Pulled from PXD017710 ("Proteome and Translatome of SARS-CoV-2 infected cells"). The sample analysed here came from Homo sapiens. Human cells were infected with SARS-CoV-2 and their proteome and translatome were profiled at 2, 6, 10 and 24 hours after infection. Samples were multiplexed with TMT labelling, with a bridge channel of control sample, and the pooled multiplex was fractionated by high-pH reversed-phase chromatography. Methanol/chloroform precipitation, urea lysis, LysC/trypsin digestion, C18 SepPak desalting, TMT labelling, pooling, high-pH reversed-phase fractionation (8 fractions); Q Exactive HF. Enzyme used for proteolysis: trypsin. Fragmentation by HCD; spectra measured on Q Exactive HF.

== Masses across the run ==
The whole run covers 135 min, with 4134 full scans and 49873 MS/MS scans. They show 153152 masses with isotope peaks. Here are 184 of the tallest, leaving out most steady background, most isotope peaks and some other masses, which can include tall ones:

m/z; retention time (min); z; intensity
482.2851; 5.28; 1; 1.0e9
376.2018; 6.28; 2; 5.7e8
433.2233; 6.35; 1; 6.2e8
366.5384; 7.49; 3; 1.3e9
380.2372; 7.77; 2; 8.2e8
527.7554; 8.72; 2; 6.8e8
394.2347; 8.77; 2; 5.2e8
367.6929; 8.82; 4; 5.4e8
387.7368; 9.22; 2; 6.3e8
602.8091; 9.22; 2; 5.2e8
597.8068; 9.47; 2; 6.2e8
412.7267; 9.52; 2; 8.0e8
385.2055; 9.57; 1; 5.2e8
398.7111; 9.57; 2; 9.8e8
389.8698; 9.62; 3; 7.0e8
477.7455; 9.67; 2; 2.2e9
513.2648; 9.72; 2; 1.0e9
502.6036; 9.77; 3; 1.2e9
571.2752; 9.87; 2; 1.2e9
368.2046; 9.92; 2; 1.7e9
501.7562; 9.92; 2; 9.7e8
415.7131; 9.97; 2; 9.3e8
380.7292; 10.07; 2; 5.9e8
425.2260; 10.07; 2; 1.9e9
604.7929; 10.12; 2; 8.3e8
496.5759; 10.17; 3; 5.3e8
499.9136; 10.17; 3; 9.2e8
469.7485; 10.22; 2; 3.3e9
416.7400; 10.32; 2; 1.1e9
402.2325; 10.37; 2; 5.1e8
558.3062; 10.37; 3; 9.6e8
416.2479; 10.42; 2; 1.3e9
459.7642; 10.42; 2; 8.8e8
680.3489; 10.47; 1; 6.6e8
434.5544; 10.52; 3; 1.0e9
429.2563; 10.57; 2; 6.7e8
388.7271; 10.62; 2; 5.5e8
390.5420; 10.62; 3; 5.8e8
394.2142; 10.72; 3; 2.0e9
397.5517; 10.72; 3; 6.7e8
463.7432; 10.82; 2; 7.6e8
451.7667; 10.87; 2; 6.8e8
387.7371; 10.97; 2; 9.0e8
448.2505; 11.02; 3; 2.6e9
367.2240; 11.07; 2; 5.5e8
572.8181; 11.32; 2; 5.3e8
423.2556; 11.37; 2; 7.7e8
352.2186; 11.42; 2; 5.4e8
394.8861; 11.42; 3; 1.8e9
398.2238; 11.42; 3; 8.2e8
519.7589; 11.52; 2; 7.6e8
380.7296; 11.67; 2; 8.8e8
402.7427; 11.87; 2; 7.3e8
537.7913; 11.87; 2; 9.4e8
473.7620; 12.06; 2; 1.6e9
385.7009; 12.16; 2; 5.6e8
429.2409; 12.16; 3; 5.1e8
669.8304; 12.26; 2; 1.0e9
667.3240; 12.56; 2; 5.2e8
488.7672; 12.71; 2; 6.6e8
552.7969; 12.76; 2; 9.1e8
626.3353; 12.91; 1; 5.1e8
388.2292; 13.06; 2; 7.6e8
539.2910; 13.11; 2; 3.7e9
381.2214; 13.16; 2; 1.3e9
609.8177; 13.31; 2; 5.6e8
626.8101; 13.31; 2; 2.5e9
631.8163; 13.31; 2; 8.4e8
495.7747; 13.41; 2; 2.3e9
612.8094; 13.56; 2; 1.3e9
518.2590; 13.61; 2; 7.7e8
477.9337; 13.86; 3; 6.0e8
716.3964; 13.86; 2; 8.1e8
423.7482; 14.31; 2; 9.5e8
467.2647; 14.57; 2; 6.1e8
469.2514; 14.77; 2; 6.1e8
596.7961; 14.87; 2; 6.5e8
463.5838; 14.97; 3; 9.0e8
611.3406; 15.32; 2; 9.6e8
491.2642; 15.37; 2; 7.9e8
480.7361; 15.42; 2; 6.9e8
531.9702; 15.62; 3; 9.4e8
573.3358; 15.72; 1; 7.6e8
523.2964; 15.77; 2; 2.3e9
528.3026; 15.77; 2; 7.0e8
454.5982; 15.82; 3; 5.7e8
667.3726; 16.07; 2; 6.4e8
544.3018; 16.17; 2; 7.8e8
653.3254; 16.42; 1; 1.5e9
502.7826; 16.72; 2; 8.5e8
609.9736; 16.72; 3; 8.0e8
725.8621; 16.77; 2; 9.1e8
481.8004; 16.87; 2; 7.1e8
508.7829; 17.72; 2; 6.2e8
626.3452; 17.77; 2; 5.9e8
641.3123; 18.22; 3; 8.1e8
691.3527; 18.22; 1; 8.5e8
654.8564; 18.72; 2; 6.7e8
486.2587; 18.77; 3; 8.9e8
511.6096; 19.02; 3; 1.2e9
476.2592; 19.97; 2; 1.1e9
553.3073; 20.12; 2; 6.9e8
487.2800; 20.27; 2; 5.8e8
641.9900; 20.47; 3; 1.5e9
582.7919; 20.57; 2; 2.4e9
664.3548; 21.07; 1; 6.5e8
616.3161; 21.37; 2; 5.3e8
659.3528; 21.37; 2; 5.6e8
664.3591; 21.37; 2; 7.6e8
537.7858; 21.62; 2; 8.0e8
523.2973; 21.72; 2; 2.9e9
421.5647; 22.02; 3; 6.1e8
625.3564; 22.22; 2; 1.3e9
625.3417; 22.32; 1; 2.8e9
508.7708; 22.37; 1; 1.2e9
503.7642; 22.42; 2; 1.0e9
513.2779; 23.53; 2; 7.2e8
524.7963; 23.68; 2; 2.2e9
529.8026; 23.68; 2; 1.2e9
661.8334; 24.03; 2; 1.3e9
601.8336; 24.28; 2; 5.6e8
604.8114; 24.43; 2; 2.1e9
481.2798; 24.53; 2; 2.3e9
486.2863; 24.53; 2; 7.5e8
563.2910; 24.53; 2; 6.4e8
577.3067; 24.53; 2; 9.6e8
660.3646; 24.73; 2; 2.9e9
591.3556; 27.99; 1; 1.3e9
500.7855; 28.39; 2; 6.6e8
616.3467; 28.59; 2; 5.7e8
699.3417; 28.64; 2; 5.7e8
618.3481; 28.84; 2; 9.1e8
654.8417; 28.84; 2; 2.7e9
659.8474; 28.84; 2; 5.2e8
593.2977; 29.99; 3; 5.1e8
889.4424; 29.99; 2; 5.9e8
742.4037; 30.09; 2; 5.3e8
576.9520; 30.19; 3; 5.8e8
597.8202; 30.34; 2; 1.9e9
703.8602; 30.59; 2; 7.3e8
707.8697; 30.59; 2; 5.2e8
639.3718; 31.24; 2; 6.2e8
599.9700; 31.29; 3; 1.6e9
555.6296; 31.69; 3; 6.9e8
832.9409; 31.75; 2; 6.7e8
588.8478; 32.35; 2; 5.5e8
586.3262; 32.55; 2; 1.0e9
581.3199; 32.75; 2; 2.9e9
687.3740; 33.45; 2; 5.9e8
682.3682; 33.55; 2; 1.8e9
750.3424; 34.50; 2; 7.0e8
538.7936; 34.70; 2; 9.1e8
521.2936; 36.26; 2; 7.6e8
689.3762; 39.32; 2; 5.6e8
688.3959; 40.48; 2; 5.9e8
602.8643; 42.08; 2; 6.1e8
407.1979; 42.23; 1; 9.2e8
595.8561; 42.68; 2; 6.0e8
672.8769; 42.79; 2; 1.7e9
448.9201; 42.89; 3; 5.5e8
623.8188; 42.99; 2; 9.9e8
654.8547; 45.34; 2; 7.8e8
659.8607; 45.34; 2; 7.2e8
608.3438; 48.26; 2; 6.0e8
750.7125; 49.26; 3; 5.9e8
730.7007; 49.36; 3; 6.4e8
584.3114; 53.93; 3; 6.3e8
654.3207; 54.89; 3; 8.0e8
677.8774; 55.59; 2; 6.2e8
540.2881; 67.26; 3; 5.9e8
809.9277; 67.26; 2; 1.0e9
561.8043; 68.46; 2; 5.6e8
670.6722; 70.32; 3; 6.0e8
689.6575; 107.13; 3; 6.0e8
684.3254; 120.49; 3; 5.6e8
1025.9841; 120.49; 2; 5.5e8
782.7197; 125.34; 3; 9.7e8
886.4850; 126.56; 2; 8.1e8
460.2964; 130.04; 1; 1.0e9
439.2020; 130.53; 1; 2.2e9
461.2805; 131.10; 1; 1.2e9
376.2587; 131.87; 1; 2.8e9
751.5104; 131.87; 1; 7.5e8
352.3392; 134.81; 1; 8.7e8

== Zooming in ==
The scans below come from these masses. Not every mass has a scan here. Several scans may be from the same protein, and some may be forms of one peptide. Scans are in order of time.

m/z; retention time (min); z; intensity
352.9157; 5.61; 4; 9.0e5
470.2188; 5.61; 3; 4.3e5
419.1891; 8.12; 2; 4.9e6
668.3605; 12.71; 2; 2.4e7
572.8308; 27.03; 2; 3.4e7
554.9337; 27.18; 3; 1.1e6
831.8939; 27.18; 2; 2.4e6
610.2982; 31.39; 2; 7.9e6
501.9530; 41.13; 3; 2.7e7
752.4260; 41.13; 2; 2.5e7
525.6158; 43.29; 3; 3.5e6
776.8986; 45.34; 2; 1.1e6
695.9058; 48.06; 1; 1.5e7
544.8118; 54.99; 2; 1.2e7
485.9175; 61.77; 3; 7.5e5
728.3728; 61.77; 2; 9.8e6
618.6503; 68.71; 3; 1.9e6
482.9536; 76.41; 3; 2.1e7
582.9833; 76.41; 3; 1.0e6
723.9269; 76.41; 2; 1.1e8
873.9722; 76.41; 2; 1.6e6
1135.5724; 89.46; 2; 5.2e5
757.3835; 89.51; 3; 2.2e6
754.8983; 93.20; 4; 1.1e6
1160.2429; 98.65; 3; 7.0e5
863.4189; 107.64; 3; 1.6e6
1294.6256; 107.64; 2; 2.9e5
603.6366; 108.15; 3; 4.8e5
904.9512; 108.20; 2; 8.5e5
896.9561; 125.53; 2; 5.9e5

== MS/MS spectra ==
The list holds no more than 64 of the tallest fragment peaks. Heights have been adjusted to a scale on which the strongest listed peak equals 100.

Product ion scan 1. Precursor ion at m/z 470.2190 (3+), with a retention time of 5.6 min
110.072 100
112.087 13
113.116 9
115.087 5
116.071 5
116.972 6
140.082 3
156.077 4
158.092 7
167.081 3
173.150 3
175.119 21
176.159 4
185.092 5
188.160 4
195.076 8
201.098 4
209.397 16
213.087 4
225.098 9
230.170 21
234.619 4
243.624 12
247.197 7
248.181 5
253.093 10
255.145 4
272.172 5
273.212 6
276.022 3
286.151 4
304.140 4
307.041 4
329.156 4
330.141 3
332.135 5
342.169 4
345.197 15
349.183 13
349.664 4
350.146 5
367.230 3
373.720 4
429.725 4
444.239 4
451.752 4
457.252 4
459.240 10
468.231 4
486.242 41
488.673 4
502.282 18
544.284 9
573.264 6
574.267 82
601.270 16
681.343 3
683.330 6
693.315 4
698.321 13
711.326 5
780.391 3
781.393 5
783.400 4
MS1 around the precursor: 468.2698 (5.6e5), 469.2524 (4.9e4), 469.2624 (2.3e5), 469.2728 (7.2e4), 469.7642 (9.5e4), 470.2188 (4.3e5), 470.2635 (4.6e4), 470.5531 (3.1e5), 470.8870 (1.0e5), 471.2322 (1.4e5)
Fragment ions: 175.119 [y1], 349.183 [y3], 486.242 [y4], 243.624 [y4^2+], 601.270 [y5], 698.321 [y6], 349.664 [y6^2+], 345.197 [b1], 459.240 [b2], 574.267 [b3], 711.326 [b4], 158.092 [y1-NH3], 468.231 [y4-H2O], 234.619 [y4-H2O^2+], 693.315 [b4-H2O], 683.330 [a4], 185.092 [PD-CO internal], 213.087 [PD internal], 225.098 [HS internal], 253.093 [DH internal], 350.146 [DHP internal], 110.072 [immonium H], 112.087 [immonium R-NH3], 230.170 [intact tag]
Rank 1: [TMT6plex]-DNDHPDHSSR
Confidence: 99%

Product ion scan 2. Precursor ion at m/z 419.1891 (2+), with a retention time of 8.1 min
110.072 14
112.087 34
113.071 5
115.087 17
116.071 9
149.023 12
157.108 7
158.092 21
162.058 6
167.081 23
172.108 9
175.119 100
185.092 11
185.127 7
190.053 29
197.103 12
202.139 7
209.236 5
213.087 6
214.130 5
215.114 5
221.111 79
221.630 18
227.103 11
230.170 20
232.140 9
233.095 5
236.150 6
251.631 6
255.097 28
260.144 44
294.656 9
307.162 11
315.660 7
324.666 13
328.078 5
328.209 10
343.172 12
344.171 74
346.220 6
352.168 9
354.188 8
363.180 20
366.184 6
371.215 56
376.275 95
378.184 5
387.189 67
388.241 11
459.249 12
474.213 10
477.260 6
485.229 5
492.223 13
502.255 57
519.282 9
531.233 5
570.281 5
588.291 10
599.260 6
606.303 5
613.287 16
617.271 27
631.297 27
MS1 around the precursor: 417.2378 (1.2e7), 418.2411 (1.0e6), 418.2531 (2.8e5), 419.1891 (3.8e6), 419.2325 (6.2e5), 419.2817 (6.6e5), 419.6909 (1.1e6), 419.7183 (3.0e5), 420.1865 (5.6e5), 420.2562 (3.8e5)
Fragment ions: -
Rank 1: unknown

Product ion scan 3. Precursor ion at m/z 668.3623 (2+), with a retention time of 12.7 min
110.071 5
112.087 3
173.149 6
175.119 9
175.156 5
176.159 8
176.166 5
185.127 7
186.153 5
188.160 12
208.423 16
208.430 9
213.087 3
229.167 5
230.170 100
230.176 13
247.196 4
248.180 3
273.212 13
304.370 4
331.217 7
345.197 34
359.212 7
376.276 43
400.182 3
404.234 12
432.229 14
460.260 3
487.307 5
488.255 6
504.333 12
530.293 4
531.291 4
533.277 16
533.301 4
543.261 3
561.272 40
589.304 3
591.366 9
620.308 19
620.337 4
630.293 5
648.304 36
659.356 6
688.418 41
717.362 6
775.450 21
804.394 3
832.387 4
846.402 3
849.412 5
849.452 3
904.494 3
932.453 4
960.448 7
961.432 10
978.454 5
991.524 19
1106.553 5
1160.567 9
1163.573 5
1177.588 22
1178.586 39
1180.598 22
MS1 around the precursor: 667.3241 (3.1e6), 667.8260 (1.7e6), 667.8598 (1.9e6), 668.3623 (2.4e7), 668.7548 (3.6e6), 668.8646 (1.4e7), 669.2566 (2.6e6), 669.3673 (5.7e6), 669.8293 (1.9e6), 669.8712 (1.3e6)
Fragment ions: 376.276 [y1], 504.333 [y2], 591.366 [y3], 688.418 [y4], 775.450 [y5], 904.494 [y6], 991.524 [y7], 345.197 [b1], 432.229 [b2], 561.272 [b3], 648.304 [b4], 832.387 [b6], 960.448 [b7], 487.307 [y2-NH3], 543.261 [b3-H2O], 630.293 [b4-H2O], 404.234 [a2], 533.277 [a3], 620.308 [a4], 804.394 [a6], 932.453 [a7], 659.356 [prec-H2O^2+], 400.182 [SPSQ internal], 230.170 [intact tag]
Rank 1: [TMT6plex]-DSESPSQK[TMT6plex]
Confidence: 99%

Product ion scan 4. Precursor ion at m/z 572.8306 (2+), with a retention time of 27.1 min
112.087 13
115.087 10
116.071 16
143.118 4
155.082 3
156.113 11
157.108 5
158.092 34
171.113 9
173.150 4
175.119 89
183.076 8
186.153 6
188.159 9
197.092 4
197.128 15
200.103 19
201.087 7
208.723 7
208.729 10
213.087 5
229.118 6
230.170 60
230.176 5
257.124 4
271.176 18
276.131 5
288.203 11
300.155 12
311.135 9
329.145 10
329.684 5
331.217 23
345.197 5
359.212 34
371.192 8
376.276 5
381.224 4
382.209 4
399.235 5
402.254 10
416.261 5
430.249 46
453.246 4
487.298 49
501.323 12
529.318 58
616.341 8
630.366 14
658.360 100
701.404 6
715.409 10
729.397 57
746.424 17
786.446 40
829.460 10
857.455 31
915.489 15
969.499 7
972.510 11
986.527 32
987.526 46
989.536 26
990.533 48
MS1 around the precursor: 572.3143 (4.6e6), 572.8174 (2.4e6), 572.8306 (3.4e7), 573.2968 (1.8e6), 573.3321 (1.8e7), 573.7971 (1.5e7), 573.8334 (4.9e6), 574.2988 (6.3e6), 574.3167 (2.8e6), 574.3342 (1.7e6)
Fragment ions: 175.119 [y1], 288.203 [y2], 416.261 [y3], 487.298 [y4], 616.341 [y5], 715.409 [y6], 786.446 [y7], 359.212 [b1], 430.249 [b2], 529.318 [b3], 658.360 [b4], 729.397 [b5], 857.455 [b6], 157.108 [y1-H2O], 158.092 [y1-NH3], 271.176 [y2-NH3], 399.235 [y3-NH3], 331.217 [a1], 402.254 [a2], 501.323 [a3], 630.366 [a4], 701.404 [a5], 829.460 [a6], 143.118 [AV-CO internal], 171.113 [AV internal], 183.076 [EA-H2O internal], 200.103 [AQ internal], 201.087 [EA internal], 229.118 [VE internal], 300.155 [AVE internal], 311.135 [EAQ-H2O internal], 329.145 [EAQ internal], 371.192 [AVEA internal], 112.087 [immonium R-NH3], 230.170 [intact tag]
Rank 1: [TMT6plex]-EAVEAQIR
Confidence: 99%

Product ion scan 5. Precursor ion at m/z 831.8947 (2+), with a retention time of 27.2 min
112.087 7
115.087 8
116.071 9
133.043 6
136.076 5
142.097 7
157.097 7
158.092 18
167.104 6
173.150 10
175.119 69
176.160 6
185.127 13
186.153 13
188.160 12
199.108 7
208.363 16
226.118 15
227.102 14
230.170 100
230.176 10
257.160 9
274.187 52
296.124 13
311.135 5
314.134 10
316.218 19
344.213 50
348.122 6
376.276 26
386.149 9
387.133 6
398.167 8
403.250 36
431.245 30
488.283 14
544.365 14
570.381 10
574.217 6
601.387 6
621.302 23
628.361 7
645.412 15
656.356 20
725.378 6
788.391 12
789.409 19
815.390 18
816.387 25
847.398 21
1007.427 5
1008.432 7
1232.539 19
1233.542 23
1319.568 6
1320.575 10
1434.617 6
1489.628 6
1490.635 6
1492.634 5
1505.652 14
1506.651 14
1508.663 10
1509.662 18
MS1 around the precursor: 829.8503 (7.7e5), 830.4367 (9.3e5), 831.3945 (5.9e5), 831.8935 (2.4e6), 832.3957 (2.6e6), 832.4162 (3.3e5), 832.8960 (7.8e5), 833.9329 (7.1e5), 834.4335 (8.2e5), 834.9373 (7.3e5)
Fragment ions: 175.119 [y1], 274.187 [y2], 621.302 [y5], 847.398 [y7], 1007.427 [y8], 1232.539 [y10], 1319.568 [y11], 344.213 [b1], 431.245 [b2], 656.356 [b4], 816.387 [b5], 158.092 [y1-NH3], 257.160 [y2-NH3], 316.218 [a1], 403.250 [a2], 628.361 [a4], 788.391 [a5], 199.108 [PE-CO internal], 226.118 [PQ internal], 227.102 [PE internal], 296.124 [PES-H2O internal], 314.134 [PES internal], 348.122 [ESM internal], 386.149 [PQC[Carbamidomethyl] internal], 387.133 [C[Carbamidomethyl]PE internal], 574.217 [PESME internal], 112.087 [immonium R-NH3], 133.043 [immonium C(cam)], 230.170 [intact tag], 1233.542 [y10 iso1], 1320.575 [y11 iso1]
Rank 1: [TMT6plex]-NSPQC[Carbamidomethyl]PESMEVR
Confidence: 99%

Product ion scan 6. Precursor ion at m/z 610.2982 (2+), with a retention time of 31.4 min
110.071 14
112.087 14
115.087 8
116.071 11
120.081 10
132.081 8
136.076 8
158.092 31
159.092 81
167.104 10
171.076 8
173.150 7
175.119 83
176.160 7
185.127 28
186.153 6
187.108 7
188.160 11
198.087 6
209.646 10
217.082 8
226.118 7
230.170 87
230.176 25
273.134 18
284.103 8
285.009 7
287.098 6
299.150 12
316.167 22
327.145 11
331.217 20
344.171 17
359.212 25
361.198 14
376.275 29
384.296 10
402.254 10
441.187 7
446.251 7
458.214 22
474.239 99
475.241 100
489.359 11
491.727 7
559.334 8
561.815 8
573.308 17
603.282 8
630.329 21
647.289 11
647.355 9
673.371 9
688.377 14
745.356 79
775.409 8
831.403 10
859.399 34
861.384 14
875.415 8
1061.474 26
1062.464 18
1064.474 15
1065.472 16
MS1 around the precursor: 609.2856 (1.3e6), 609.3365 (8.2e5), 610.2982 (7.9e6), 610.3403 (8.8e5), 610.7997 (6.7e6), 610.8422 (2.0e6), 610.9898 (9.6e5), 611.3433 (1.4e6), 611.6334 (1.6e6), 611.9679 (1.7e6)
Fragment ions: 175.119 [y1], 361.198 [y2], 475.241 [y3], 647.289 [y5], 861.384 [y7], 359.212 [b1], 474.239 [b2], 573.308 [b3], 630.329 [b4], 745.356 [b5], 859.399 [b6], 158.092 [y1-NH3], 344.171 [y2-NH3], 458.214 [y3-NH3], 331.217 [a1], 831.403 [a6], 287.098 [GDN internal], 112.087 [immonium R-NH3], 159.092 [immonium W], 230.170 [intact tag]
Rank 1: [TMT6plex]-EDVGDNWR
Confidence: 99%

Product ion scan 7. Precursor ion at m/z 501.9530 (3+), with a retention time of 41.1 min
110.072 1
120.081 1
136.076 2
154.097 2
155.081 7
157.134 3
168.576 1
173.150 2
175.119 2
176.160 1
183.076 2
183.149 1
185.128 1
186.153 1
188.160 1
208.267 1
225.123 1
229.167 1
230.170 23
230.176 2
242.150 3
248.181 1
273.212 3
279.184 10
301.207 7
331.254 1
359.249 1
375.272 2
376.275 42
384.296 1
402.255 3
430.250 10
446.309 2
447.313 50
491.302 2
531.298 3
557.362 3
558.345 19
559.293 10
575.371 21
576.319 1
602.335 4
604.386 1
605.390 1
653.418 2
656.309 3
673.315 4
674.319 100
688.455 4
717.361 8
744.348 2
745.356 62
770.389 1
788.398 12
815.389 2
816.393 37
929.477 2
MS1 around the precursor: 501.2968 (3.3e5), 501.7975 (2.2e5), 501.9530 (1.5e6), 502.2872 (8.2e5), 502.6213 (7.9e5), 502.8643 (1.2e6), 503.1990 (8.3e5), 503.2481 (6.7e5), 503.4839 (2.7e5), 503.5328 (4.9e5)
Fragment ions: 376.275 [y1], 447.313 [y2], 575.371 [y3], 688.455 [y4], 301.207 [b1], 430.250 [b2], 559.293 [b3], 674.319 [b4], 745.356 [b5], 816.393 [b6], 929.477 [b7], 359.249 [y1-NH3], 557.362 [y3-H2O], 558.345 [y3-NH3], 656.309 [b4-H2O], 273.212 [a1], 402.255 [a2], 531.298 [a3], 717.361 [a5], 788.398 [a6], 157.134 [AL-CO internal], 185.128 [AL internal], 242.150 [LQ internal], 230.170 [intact tag]
Rank 1: [TMT6plex]-AEEDAALQAK[TMT6plex]
Confidence: 99%

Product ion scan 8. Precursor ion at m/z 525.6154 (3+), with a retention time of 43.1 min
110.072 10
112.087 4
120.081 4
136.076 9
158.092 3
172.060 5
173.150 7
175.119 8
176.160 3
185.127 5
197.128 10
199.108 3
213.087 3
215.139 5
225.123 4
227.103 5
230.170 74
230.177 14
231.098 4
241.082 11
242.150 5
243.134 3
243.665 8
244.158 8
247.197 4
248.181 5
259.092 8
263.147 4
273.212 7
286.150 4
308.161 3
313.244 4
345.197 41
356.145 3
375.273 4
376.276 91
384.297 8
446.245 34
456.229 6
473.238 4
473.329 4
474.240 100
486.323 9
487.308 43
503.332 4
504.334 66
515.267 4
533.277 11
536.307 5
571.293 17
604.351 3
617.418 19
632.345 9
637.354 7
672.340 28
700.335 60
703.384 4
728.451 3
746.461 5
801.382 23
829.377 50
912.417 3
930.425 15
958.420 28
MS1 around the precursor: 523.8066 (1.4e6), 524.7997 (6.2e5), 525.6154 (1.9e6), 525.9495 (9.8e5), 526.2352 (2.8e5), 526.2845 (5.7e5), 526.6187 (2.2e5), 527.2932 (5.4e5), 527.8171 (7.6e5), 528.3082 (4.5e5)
Fragment ions: 376.276 [y1], 504.334 [y2], 617.418 [y3], 746.461 [y4], 345.197 [b1], 474.240 [b2], 571.293 [b3], 700.335 [b4], 829.377 [b5], 958.420 [b6], 486.323 [y2-H2O], 487.308 [y2-NH3], 244.158 [y2-NH3^2+], 728.451 [y4-H2O], 456.229 [b2-H2O], 446.245 [a2], 672.340 [a4], 801.382 [a5], 930.425 [a6], 199.108 [EP-CO internal], 215.139 [EL-CO internal], 225.123 [EL-H2O internal], 227.103 [EP internal], 231.098 [EE-CO internal], 241.082 [EE-H2O internal], 242.150 [LQ internal], 243.134 [EL internal], 259.092 [EE internal], 356.145 [EPE internal], 230.170 [intact tag]
Rank 1: [TMT6plex]-DEPEEELQK[TMT6plex]
Confidence: 99%

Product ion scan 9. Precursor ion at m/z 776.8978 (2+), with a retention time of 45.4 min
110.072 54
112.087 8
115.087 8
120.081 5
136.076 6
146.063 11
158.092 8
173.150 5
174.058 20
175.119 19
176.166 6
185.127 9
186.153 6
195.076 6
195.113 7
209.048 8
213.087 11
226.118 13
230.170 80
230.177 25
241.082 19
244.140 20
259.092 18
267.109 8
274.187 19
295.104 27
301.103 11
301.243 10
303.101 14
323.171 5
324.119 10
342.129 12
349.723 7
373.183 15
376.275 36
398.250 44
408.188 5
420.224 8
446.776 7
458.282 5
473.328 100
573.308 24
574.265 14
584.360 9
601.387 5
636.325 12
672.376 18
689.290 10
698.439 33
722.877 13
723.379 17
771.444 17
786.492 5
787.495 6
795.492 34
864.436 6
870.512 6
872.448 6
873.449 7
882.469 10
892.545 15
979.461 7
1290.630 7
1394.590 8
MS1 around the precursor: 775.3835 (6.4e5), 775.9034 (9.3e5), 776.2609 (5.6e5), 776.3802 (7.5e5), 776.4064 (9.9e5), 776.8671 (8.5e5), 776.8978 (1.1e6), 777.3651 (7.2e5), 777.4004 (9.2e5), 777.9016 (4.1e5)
Fragment ions: 376.275 [y1], 473.328 [y2], 601.387 [y3], 698.439 [y4], 795.492 [y5], 398.250 [y5^2+], 892.545 [y6], 446.776 [y6^2+], 174.058 [b1], 303.101 [b2], 584.360 [y3-NH3], 146.063 [a1], 323.171 [QPP internal], 420.224 [QPPP internal], 230.170 [intact tag]
Rank 1: [Acetyl]-MEETQPPPQPK[TMT6plex]
Confidence: 99%

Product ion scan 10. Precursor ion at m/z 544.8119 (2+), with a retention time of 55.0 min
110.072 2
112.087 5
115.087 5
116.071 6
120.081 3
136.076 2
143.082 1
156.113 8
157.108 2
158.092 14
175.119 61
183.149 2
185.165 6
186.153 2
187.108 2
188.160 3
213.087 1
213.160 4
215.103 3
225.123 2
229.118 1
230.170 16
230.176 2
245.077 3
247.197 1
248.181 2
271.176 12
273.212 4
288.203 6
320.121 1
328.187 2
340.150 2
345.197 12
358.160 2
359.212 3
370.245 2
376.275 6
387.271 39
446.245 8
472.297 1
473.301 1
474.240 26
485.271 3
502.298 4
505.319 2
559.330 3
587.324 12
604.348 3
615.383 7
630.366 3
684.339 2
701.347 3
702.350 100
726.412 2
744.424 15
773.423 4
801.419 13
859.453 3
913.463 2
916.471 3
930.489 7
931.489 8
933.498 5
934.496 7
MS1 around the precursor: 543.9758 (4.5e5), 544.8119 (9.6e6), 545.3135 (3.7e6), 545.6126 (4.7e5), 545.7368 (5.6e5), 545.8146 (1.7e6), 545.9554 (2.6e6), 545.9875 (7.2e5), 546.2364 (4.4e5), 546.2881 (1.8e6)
Fragment ions: 175.119 [y1], 288.203 [y2], 387.271 [y3], 502.298 [y4], 615.383 [y5], 744.424 [y6], 345.197 [b1], 474.240 [b2], 587.324 [b3], 702.350 [b4], 801.419 [b5], 157.108 [y1-H2O], 158.092 [y1-NH3], 271.176 [y2-NH3], 370.245 [y3-NH3], 485.271 [y4-NH3], 726.412 [y6-H2O], 684.339 [b4-H2O], 446.245 [a2], 559.330 [a3], 773.423 [a5], 185.165 [VL-CO internal], 187.108 [DV-CO internal], 213.160 [VL internal], 215.103 [DV internal], 229.118 [ID internal], 328.187 [IDV internal], 340.150 [EID-H2O internal], 358.160 [EID internal], 112.087 [immonium R-NH3], 230.170 [intact tag]
Rank 1: [TMT6plex]-DEIDVLR
Confidence: 99%

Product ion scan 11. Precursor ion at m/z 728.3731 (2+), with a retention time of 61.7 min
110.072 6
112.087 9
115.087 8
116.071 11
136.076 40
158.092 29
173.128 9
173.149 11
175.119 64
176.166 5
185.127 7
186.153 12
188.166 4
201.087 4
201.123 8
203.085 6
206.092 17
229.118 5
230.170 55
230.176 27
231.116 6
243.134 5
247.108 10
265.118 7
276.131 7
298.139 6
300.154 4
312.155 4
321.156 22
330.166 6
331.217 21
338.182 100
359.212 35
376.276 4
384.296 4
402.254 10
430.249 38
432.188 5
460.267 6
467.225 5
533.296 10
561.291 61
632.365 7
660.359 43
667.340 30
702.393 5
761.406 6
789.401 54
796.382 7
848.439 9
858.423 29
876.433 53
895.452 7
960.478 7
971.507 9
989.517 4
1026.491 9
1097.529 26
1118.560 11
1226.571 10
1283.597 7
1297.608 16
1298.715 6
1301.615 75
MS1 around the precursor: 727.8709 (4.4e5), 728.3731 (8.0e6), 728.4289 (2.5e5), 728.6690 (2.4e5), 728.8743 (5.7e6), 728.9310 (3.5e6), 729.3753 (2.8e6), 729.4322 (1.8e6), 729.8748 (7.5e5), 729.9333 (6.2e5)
Fragment ions: 175.119 [y1], 338.182 [y2], 467.225 [y3], 667.340 [y5], 796.382 [y6], 895.452 [y7], 1026.491 [y8], 1097.529 [y9], 359.212 [b1], 430.249 [b2], 561.291 [b3], 660.359 [b4], 789.401 [b5], 876.433 [b6], 989.517 [b7], 1118.560 [b8], 158.092 [y1-NH3], 321.156 [y2-NH3], 858.423 [b6-H2O], 971.507 [b7-H2O], 331.217 [a1], 402.254 [a2], 533.296 [a3], 632.365 [a4], 761.406 [a5], 848.439 [a6], 173.128 [SI-CO internal], 201.123 [SI internal], 203.085 [AM internal], 229.118 [VE internal], 231.116 [MV internal], 243.134 [IE internal], 312.155 [ESI-H2O internal], 330.166 [ESI internal], 112.087 [immonium R-NH3], 136.076 [immonium Y], 230.170 [intact tag]
Rank 1: [TMT6plex]-EAMVESIEYR
Confidence: 99%

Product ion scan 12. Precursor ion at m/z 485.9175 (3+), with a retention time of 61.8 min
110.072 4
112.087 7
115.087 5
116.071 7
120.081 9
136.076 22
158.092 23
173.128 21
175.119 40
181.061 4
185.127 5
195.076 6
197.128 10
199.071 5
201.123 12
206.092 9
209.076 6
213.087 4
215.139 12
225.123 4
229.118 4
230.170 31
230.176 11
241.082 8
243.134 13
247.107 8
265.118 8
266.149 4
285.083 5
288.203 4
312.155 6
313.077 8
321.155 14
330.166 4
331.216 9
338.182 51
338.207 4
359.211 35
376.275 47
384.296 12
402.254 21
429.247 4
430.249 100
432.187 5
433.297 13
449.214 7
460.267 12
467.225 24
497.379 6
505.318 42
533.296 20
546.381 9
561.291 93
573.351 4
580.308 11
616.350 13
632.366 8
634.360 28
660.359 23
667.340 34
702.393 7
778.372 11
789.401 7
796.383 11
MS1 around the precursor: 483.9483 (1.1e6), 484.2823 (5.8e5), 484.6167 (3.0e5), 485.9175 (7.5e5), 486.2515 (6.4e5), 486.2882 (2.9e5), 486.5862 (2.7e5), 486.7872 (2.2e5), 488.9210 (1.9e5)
Same neutral mass as scan 11, in a different charge state and at about the same time. Recurring here: that scan's b3, b4, b5, y1, y2, y3, y5 and y6.
Fragment ions: 175.119 [y1], 338.182 [y2], 467.225 [y3], 580.308 [y4], 667.340 [y5], 796.383 [y6], 359.211 [b1], 430.249 [b2], 561.291 [b3], 660.359 [b4], 789.401 [b5], 158.092 [y1-NH3], 321.155 [y2-NH3], 449.214 [y3-H2O], 778.372 [y6-H2O], 331.216 [a1], 402.254 [a2], 533.296 [a3], 632.366 [a4], 173.128 [SI-CO internal], 201.123 [SI internal], 215.139 [IE-CO internal], 225.123 [IE-H2O internal], 229.118 [VE internal], 243.134 [IE internal], 312.155 [ESI-H2O internal], 330.166 [ESI internal], 112.087 [immonium R-NH3], 136.076 [immonium Y], 230.170 [intact tag]
Rank 1: [TMT6plex]-EAMVESIEYR
Confidence: 99%

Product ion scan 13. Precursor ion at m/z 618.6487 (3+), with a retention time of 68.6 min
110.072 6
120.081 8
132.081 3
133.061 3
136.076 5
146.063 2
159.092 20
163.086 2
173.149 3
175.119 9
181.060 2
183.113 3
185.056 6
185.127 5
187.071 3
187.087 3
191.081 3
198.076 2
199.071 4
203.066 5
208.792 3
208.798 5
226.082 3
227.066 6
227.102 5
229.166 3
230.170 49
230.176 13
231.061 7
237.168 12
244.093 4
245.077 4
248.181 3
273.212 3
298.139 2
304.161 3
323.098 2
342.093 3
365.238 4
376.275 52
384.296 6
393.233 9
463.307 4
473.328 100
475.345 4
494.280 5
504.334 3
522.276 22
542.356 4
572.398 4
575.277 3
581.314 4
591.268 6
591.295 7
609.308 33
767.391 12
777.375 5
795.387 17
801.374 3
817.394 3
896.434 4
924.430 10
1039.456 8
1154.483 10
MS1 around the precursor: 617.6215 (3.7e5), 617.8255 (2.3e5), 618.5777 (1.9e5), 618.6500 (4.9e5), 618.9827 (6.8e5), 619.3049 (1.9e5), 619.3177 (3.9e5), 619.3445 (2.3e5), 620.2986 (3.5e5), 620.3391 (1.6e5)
Fragment ions: 376.275 [y1], 473.328 [y2], 237.168 [y2^2+], 572.398 [y3], 393.233 [b1], 522.276 [b2], 609.308 [b3], 795.387 [b4], 924.430 [b5], 1039.456 [b6], 1154.483 [b7], 591.295 [b3-H2O], 777.375 [b4-H2O], 365.238 [a1], 494.280 [a2], 581.314 [a3], 767.391 [a4], 896.434 [a5], 203.066 [DD-CO internal], 227.066 [ED-H2O internal], 231.061 [DD internal], 244.093 [DQ internal], 245.077 [ED internal], 136.076 [immonium Y], 159.092 [immonium W], 230.170 [intact tag]
Rank 1: [TMT6plex]-YESWEDDQVPK[TMT6plex]
Confidence: 99%

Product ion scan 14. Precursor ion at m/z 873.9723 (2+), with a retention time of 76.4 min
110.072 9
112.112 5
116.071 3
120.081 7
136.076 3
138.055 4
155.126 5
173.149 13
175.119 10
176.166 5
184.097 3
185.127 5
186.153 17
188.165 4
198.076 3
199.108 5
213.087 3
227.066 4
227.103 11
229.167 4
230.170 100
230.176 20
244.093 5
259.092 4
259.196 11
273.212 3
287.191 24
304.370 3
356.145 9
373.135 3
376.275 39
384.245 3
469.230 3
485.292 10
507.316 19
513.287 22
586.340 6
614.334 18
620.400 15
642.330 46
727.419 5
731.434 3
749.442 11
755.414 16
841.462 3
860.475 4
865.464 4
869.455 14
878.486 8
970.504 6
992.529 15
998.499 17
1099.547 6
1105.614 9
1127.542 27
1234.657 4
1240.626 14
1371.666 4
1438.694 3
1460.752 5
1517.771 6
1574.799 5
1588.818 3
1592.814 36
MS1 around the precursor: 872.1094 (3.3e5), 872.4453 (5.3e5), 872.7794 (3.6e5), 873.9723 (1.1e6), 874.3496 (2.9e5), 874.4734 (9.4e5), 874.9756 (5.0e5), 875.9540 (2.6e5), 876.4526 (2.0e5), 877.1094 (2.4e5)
Fragment ions: 376.275 [y1], 507.316 [y2], 620.400 [y3], 749.442 [y4], 878.486 [y5], 992.529 [y6], 1105.614 [y7], 1234.657 [y8], 1460.752 [y10], 287.191 [b1], 384.245 [b2], 513.287 [b3], 642.330 [b4], 755.414 [b5], 869.455 [b6], 998.499 [b7], 1127.542 [b8], 1240.626 [b9], 1371.666 [b10], 731.434 [y4-H2O], 860.475 [y5-H2O], 259.196 [a1], 485.292 [a3], 614.334 [a4], 727.419 [a5], 841.462 [a6], 970.504 [a7], 1099.547 [a8], 865.464 [prec-NH3^2+], 199.108 [PE-CO internal], 227.103 [PE internal], 244.093 [NE internal], 259.092 [EE internal], 356.145 [PEE internal], 373.135 [NEE internal], 469.230 [PEEI internal], 230.170 [intact tag]
Rank 1: [TMT6plex]-GPEEINEELMK[TMT6plex]
Confidence: 99%

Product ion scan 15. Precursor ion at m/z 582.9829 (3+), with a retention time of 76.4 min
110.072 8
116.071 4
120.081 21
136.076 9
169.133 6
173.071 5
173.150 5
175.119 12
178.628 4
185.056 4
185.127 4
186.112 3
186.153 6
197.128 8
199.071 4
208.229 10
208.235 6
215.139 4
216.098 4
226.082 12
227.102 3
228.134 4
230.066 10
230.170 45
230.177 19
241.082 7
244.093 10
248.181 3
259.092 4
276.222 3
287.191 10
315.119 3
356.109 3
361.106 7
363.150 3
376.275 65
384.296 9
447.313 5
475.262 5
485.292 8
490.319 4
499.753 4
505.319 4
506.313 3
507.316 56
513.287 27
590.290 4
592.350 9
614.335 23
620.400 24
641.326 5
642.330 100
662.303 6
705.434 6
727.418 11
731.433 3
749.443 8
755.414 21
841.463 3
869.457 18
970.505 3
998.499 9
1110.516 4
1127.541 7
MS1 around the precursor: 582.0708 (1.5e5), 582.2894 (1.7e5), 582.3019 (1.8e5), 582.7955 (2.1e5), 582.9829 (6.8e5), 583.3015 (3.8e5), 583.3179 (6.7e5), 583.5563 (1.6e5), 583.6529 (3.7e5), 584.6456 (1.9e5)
The same neutral mass as scan 14, at another charge and at about the same time. Recurring here: that scan's b5, b6, b7, b8, y1, y2, y3 and y4.
Fragment ions: 376.275 [y1], 507.316 [y2], 620.400 [y3], 749.443 [y4], 287.191 [b1], 513.287 [b3], 642.330 [b4], 755.414 [b5], 869.457 [b6], 998.499 [b7], 1127.541 [b8], 731.433 [y4-H2O], 1110.516 [b8-NH3], 485.292 [a3], 614.335 [a4], 727.418 [a5], 841.463 [a6], 970.505 [a7], 216.098 [NE-CO internal], 226.082 [NE-H2O internal], 227.102 [PE internal], 228.134 [IN internal], 241.082 [EE-H2O internal], 244.093 [NE internal], 259.092 [EE internal], 230.170 [intact tag]
Rank 1: [TMT6plex]-GPEEINEELMK[TMT6plex]
Confidence: 99%

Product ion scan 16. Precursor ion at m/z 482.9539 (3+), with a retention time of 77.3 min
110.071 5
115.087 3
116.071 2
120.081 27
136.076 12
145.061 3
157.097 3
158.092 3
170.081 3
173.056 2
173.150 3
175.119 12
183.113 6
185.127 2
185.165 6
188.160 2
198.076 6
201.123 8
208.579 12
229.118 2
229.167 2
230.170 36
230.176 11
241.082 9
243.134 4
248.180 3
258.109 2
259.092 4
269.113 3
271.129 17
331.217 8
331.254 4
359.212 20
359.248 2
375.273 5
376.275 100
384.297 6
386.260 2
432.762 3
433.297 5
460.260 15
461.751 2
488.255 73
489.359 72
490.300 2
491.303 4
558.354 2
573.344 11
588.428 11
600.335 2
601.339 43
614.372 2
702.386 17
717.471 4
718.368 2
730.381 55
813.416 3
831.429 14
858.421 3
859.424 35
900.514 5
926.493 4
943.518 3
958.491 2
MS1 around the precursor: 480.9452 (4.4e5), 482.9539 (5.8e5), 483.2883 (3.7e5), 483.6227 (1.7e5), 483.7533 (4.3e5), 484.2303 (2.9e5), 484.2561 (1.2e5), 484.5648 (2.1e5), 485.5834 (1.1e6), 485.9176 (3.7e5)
Fragment ions: 376.275 [y1], 489.359 [y2], 588.428 [y3], 717.471 [y4], 359.212 [b1], 488.255 [b2], 601.339 [b3], 730.381 [b4], 859.424 [b5], 958.491 [b6], 359.248 [y1-NH3], 331.217 [a1], 460.260 [a2], 573.344 [a3], 702.386 [a4], 831.429 [a5], 201.123 [EV-CO internal], 229.118 [EV internal], 241.082 [EE-H2O internal], 243.134 [EL internal], 259.092 [EE internal], 230.170 [intact tag]
Rank 1: [TMT6plex]-EELEEVIK[TMT6plex]
Confidence: 99%

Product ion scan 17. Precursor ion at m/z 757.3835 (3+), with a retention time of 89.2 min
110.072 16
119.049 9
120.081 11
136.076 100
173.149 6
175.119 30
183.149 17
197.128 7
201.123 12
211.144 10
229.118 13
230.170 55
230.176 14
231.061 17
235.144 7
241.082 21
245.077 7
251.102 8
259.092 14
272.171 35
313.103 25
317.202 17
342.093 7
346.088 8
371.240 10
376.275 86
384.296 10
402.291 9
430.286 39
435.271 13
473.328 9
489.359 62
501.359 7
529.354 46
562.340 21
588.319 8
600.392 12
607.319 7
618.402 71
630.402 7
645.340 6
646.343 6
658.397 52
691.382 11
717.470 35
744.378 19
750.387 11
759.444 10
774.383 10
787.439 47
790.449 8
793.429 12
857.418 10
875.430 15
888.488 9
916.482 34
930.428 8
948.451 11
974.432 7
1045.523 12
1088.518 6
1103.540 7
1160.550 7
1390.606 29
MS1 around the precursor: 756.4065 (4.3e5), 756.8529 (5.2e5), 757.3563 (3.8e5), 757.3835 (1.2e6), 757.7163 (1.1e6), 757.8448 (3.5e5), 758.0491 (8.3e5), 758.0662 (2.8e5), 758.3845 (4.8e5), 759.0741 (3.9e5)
Fragment ions: 376.275 [y1], 489.359 [y2], 618.402 [y3], 717.470 [y4], 317.202 [b1], 430.286 [b2], 529.354 [b3], 658.397 [b4], 787.439 [b5], 916.482 [b6], 1045.523 [b7], 1160.550 [b8], 1390.606 [b10], 600.392 [y3-H2O], 402.291 [a2], 501.359 [a3], 630.402 [a4], 759.444 [a5], 888.488 [a6], 201.123 [VE-CO internal], 229.118 [VE internal], 231.061 [DD internal], 241.082 [EE-H2O internal], 245.077 [ED internal], 259.092 [EE internal], 346.088 [DDD internal], 136.076 [immonium Y], 230.170 [intact tag]
Rank 1: [TMT6plex]-SIVEEEEDDDYVELK[TMT6plex]
Confidence: 99%

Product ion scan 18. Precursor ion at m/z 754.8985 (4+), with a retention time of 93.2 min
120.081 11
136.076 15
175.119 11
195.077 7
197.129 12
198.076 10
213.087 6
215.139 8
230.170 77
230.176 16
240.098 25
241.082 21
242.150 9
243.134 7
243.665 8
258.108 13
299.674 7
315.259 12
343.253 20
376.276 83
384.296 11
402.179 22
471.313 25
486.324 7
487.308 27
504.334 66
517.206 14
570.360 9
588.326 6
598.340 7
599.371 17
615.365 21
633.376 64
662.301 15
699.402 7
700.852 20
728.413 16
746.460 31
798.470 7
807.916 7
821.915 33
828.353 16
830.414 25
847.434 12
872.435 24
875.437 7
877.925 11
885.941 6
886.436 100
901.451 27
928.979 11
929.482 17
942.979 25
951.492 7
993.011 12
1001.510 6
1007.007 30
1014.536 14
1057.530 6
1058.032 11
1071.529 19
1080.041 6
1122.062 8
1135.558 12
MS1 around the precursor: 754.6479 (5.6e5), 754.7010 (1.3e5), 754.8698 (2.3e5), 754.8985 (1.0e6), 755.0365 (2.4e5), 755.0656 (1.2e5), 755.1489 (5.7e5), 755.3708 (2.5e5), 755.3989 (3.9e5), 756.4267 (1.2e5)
Fragment ions: 376.276 [y1], 504.334 [y2], 633.376 [y3], 746.460 [y4], 343.253 [b1], 471.313 [b2], 599.371 [b3], 728.413 [b4], 1001.510 [b7], 700.852 [b10^2+], 821.915 [b12^2+], 886.436 [b13^2+], 942.979 [b14^2+], 1007.007 [b15^2+], 1071.529 [b16^2+], 1135.558 [b17^2+], 486.324 [y2-H2O], 487.308 [y2-NH3], 615.365 [y3-H2O], 877.925 [b13-NH3^2+], 315.259 [a1], 215.139 [IE-CO internal], 240.098 [QE-H2O internal], 242.150 [LQ internal], 243.134 [IE internal], 258.108 [QE internal], 230.170 [intact tag]
Rank 1: [TMT6plex]-LQQEGSENERIEELQEQLEQK[TMT6plex] at M+1
Confidence: 99%

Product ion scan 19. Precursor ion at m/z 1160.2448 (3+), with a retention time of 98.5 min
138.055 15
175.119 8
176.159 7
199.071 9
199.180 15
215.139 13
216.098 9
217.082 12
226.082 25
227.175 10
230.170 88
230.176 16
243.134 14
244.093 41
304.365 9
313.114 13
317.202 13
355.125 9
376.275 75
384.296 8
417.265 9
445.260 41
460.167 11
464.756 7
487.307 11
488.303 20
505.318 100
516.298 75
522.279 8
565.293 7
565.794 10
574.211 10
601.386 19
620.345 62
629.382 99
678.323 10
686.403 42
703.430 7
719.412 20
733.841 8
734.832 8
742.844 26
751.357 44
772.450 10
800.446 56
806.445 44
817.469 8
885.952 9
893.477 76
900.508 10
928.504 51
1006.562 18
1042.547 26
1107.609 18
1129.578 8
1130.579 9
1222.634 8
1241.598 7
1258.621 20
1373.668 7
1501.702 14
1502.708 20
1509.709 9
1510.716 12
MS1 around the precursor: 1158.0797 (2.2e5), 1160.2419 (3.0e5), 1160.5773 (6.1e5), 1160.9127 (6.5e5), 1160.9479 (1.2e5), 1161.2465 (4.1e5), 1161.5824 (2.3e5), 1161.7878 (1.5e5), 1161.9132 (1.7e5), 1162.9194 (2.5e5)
Fragment ions: 376.275 [y1], 505.318 [y2], 620.345 [y3], 719.412 [y4], 806.445 [y5], 893.477 [y6], 1006.562 [y7], 1107.609 [y8], 1222.634 [y9], 1509.709 [y12], 317.202 [b1], 445.260 [b2], 516.298 [b3], 629.382 [b4], 686.403 [b5], 800.446 [b6], 928.504 [b7], 1042.547 [b8], 1129.578 [b9], 1258.621 [b10], 1501.702 [b12], 487.307 [y2-H2O], 1241.598 [b10-NH3], 417.265 [a2], 488.303 [a3], 601.386 [a4], 772.450 [a6], 900.508 [a7], 199.071 [SE-H2O internal], 199.180 [IL-CO internal], 215.139 [TL internal], 216.098 [EN-CO internal], 217.082 [SE internal], 226.082 [EN-H2O internal], 227.175 [IL internal], 243.134 [EI internal], 244.093 [EN internal], 460.167 [SENE internal], 230.170 [intact tag], 1130.579 [b9 iso1], 1502.708 [b12 iso1], 1510.716 [y12 iso1]
Rank 1: [TMT6plex]-SQALGNQNSENEILLEGDDDTLSSVDEK[TMT6plex]
Confidence: 99%

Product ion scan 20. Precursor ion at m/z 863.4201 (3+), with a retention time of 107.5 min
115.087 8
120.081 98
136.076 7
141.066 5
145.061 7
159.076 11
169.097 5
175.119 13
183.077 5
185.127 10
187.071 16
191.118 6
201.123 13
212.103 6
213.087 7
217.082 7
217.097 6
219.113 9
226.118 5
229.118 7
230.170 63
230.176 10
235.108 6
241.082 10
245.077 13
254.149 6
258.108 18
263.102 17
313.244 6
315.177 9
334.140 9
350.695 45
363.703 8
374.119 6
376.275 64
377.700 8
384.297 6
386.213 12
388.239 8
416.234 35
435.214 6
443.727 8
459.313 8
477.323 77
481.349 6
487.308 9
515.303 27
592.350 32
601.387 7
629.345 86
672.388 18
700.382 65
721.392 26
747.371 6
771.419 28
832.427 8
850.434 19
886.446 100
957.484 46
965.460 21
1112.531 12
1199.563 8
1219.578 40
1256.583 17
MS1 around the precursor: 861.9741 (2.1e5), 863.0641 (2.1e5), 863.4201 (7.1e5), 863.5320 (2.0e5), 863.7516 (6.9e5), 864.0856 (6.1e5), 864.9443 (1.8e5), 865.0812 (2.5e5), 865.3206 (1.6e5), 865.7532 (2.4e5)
Fragment ions: 376.275 [y1], 477.323 [y2], 592.350 [y3], 721.392 [y4], 850.434 [y5], 965.460 [y6], 1112.531 [y7], 1199.563 [y8], 1256.583 [y9], 416.234 [b2], 515.303 [b3], 629.345 [b4], 700.382 [b5], 771.419 [b6], 886.446 [b7], 957.484 [b8], 1219.578 [b10], 459.313 [y2-H2O], 832.427 [y5-H2O], 388.239 [a2], 487.308 [a3], 672.388 [a5], 145.061 [GS internal], 159.076 [AD-CO internal], 187.071 [AD internal], 191.118 [AF-CO internal], 201.123 [EV-CO internal], 217.082 [DT internal], 217.097 [SF-H2O internal], 219.113 [AF internal], 229.118 [EV internal], 235.108 [SF internal], 245.077 [DE internal], 258.108 [AAD internal], 263.102 [FD internal], 334.140 [DAF internal], 374.119 [DEE internal], 120.081 [immonium F], 230.170 [intact tag]
Rank 1: [TMT6plex]-GEVNAADAFDIGSFDEEDTK[TMT6plex]
Confidence: 99%

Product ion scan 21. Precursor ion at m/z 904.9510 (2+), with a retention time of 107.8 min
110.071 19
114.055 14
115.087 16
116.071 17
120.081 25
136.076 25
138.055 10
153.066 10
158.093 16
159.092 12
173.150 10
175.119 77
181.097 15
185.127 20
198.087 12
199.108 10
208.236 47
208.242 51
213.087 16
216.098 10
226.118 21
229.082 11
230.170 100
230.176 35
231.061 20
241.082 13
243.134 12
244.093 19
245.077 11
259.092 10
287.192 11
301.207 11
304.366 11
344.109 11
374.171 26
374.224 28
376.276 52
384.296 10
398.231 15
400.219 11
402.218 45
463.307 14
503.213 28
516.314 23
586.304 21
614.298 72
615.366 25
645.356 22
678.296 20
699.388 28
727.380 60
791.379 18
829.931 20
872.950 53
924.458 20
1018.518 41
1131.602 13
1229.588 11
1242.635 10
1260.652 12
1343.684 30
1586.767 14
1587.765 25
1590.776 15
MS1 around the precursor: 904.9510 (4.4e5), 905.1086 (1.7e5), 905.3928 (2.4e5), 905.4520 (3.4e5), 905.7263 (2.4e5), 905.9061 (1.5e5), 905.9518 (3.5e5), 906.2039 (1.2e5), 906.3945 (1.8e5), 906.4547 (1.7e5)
Fragment ions: 175.119 [y1], 516.314 [y4], 645.356 [y5], 1018.518 [y8], 1131.602 [y9], 1260.652 [y10], 287.192 [b1], 402.218 [b2], 678.296 [b4], 791.379 [b5], 158.093 [y1-NH3], 400.219 [y3-NH3], 1242.635 [y10-H2O], 1343.684 [y11-CH4SO], 614.298 [b4-CH4SO], 727.380 [b5-CH4SO], 1229.588 [b9-CH4SO], 374.224 [a2], 872.950 [prec-CH4SO^2+], 374.171 [PFE internal], 503.213 [PFEE internal], 120.081 [immonium F], 230.170 [intact tag]
Rank 1: [TMT6plex]-GDM[Oxidation]EIPFEEVLER
Confidence: 99%

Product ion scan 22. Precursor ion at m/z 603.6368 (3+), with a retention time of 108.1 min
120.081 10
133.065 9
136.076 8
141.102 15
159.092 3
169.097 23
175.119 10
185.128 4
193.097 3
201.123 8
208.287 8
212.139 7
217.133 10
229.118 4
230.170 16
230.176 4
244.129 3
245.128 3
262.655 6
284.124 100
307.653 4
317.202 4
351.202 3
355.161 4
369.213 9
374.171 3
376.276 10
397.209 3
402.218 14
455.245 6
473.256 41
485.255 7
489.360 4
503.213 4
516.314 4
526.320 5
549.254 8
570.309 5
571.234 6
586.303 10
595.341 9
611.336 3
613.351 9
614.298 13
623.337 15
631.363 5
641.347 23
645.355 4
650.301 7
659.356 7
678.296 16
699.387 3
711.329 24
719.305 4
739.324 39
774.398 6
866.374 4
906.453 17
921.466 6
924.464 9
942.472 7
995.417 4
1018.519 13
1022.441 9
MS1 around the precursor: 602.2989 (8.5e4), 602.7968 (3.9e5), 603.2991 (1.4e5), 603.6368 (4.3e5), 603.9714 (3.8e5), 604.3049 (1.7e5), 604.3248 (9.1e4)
The same neutral mass as scan 21, at another charge and at about the same time. Recurring here: scan 21's b2, b4, y1, y4, y5 and y8.
Fragment ions: 175.119 [y1], 516.314 [y4], 645.355 [y5], 774.398 [y6], 921.466 [y7], 1018.519 [y8], 402.218 [b2], 549.254 [b3], 678.296 [b4], 485.255 [b3-CH4SO], 614.298 [b4-CH4SO], 650.301 [a4], 120.081 [immonium F], 230.170 [intact tag]
Rank 1: [TMT6plex]-GDM[Oxidation]EIPFEEVLER
Confidence: 90%

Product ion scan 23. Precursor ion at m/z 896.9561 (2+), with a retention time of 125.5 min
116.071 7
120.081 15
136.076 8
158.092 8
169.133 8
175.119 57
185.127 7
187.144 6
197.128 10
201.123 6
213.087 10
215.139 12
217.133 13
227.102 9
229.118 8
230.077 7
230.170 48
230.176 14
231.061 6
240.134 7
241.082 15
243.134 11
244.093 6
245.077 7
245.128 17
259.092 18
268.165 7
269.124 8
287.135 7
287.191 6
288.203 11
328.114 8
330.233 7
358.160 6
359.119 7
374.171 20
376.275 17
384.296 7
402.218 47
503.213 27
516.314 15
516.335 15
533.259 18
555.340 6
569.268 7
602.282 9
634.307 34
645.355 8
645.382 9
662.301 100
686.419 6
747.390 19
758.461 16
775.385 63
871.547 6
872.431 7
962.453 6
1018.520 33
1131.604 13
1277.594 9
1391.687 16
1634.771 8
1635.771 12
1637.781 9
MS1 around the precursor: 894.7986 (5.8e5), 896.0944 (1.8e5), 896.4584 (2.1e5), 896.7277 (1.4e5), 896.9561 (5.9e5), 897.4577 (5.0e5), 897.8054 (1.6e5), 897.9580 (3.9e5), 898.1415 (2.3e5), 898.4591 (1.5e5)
Compared with scan 21, this peptide measures about 15.99 Da lighter. Recurring here: that scan's b1, b2, y1, y4, y5, y8 and y9. Moved by the same mass: that scan's b4 to 662.301, b5 to 775.385.
Fragment ions: 175.119 [y1], 516.314 [y4], 645.355 [y5], 1018.520 [y8], 1131.604 [y9], 1391.687 [y11], 287.191 [b1], 402.218 [b2], 533.259 [b3], 662.301 [b4], 775.385 [b5], 872.431 [b6], 1277.594 [b9], 158.092 [y1-NH3], 287.135 [y2-NH3], 634.307 [a4], 747.390 [a5], 201.123 [EV-CO internal], 215.139 [EI-CO internal], 217.133 [PF-CO internal], 229.118 [EV internal], 241.082 [EE-H2O internal], 243.134 [EI internal], 245.128 [PF internal], 259.092 [EE internal], 358.160 [EEV internal], 374.171 [MEI internal], 503.213 [PFEE internal], 602.282 [PFEEV internal], 120.081 [immonium F], 230.170 [intact tag]
Rank 1: [TMT6plex]-GDMEIPFEEVLER
Confidence: 99%

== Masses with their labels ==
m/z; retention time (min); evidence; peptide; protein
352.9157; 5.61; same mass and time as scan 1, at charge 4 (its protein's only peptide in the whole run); [TMT6plex]-DNDHPDHSSR; FUT8 (rests on one peptide)
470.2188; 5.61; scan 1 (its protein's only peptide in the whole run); [TMT6plex]-DNDHPDHSSR; FUT8 (rests on one peptide)
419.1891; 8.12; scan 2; unknown; -
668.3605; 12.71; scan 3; [TMT6plex]-DSESPSQK[TMT6plex]; TCOF1
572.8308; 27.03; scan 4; [TMT6plex]-EAVEAQIR; LRBA
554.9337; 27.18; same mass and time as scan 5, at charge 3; [TMT6plex]-NSPQC[Carbamidomethyl]PESMEVR; LRBA
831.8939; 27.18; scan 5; [TMT6plex]-NSPQC[Carbamidomethyl]PESMEVR; LRBA
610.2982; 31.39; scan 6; [TMT6plex]-EDVGDNWR; HOOK1
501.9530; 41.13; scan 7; [TMT6plex]-AEEDAALQAK[TMT6plex]; TCOF1
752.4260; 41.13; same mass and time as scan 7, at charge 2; [TMT6plex]-AEEDAALQAK[TMT6plex]; TCOF1
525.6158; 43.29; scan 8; [TMT6plex]-DEPEEELQK[TMT6plex]; TCOF1
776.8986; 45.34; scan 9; [Acetyl]-MEETQPPPQPK[TMT6plex]; HOOK1
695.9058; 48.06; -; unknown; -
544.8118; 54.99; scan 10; [TMT6plex]-DEIDVLR; HOOK1 (or a close relative)
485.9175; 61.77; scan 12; [TMT6plex]-EAMVESIEYR; PLA2G4A
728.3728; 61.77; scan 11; [TMT6plex]-EAMVESIEYR; PLA2G4A
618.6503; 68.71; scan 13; [TMT6plex]-YESWEDDQVPK[TMT6plex]; LRBA
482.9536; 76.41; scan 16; [TMT6plex]-EELEEVIK[TMT6plex]; PSMA5
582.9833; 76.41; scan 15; [TMT6plex]-GPEEINEELMK[TMT6plex]; PLA2G4A
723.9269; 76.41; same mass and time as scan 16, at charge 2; [TMT6plex]-EELEEVIK[TMT6plex]; PSMA5
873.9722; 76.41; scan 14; [TMT6plex]-GPEEINEELMK[TMT6plex]; PLA2G4A
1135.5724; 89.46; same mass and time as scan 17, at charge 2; [TMT6plex]-SIVEEEEDDDYVELK[TMT6plex]; LRBA
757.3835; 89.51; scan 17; [TMT6plex]-SIVEEEEDDDYVELK[TMT6plex]; LRBA
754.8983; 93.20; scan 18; [TMT6plex]-LQQEGSENERIEELQEQLEQK[TMT6plex] at M+1; HOOK1
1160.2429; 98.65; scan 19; [TMT6plex]-SQALGNQNSENEILLEGDDDTLSSVDEK[TMT6plex]; LRBA
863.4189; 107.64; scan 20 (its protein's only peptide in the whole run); [TMT6plex]-GEVNAADAFDIGSFDEEDTK[TMT6plex]; GRK2 (or a close relative) (rests on one peptide)
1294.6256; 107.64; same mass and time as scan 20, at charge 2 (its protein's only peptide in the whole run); [TMT6plex]-GEVNAADAFDIGSFDEEDTK[TMT6plex]; GRK2 (or a close relative) (rests on one peptide)
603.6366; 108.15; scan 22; [TMT6plex]-GDM[Oxidation]EIPFEEVLER; WFS1
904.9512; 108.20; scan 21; [TMT6plex]-GDM[Oxidation]EIPFEEVLER; WFS1
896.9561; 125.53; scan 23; [TMT6plex]-GDMEIPFEEVLER; WFS1

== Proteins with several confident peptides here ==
- Scans 3, 7 and 8: 3 peptides of Treacle protein (TCOF1, Q13428). These scans cover residues 65-74, 1415-1423 and 1468-1475 of its 1488 residues.
- Scans 4, 5, 13, 17 and 19: 5 peptides of Lipopolysaccharide-responsive and beige-like anchor protein (LRBA, P50851). These scans cover residues 828-839, 1100-1114, 2042-2069, 2288-2298 and 2465-2472 of its 2863 residues.
- Scans 6, 9, 10 and 18: 4 peptides of Protein Hook homolog 1 (HOOK1, Q9UJC3). These scans cover residues 1-11, 65-72, 304-310 and 479-499 of its 728 residues. 1 of the peptides could also come from a close relative.
- Scans 11, 12, 14 and 15: 2 peptides of Cytosolic phospholipase A2 (PLA2G4A, P47712). These scans cover residues 247-257 and 710-719 of its 749 residues.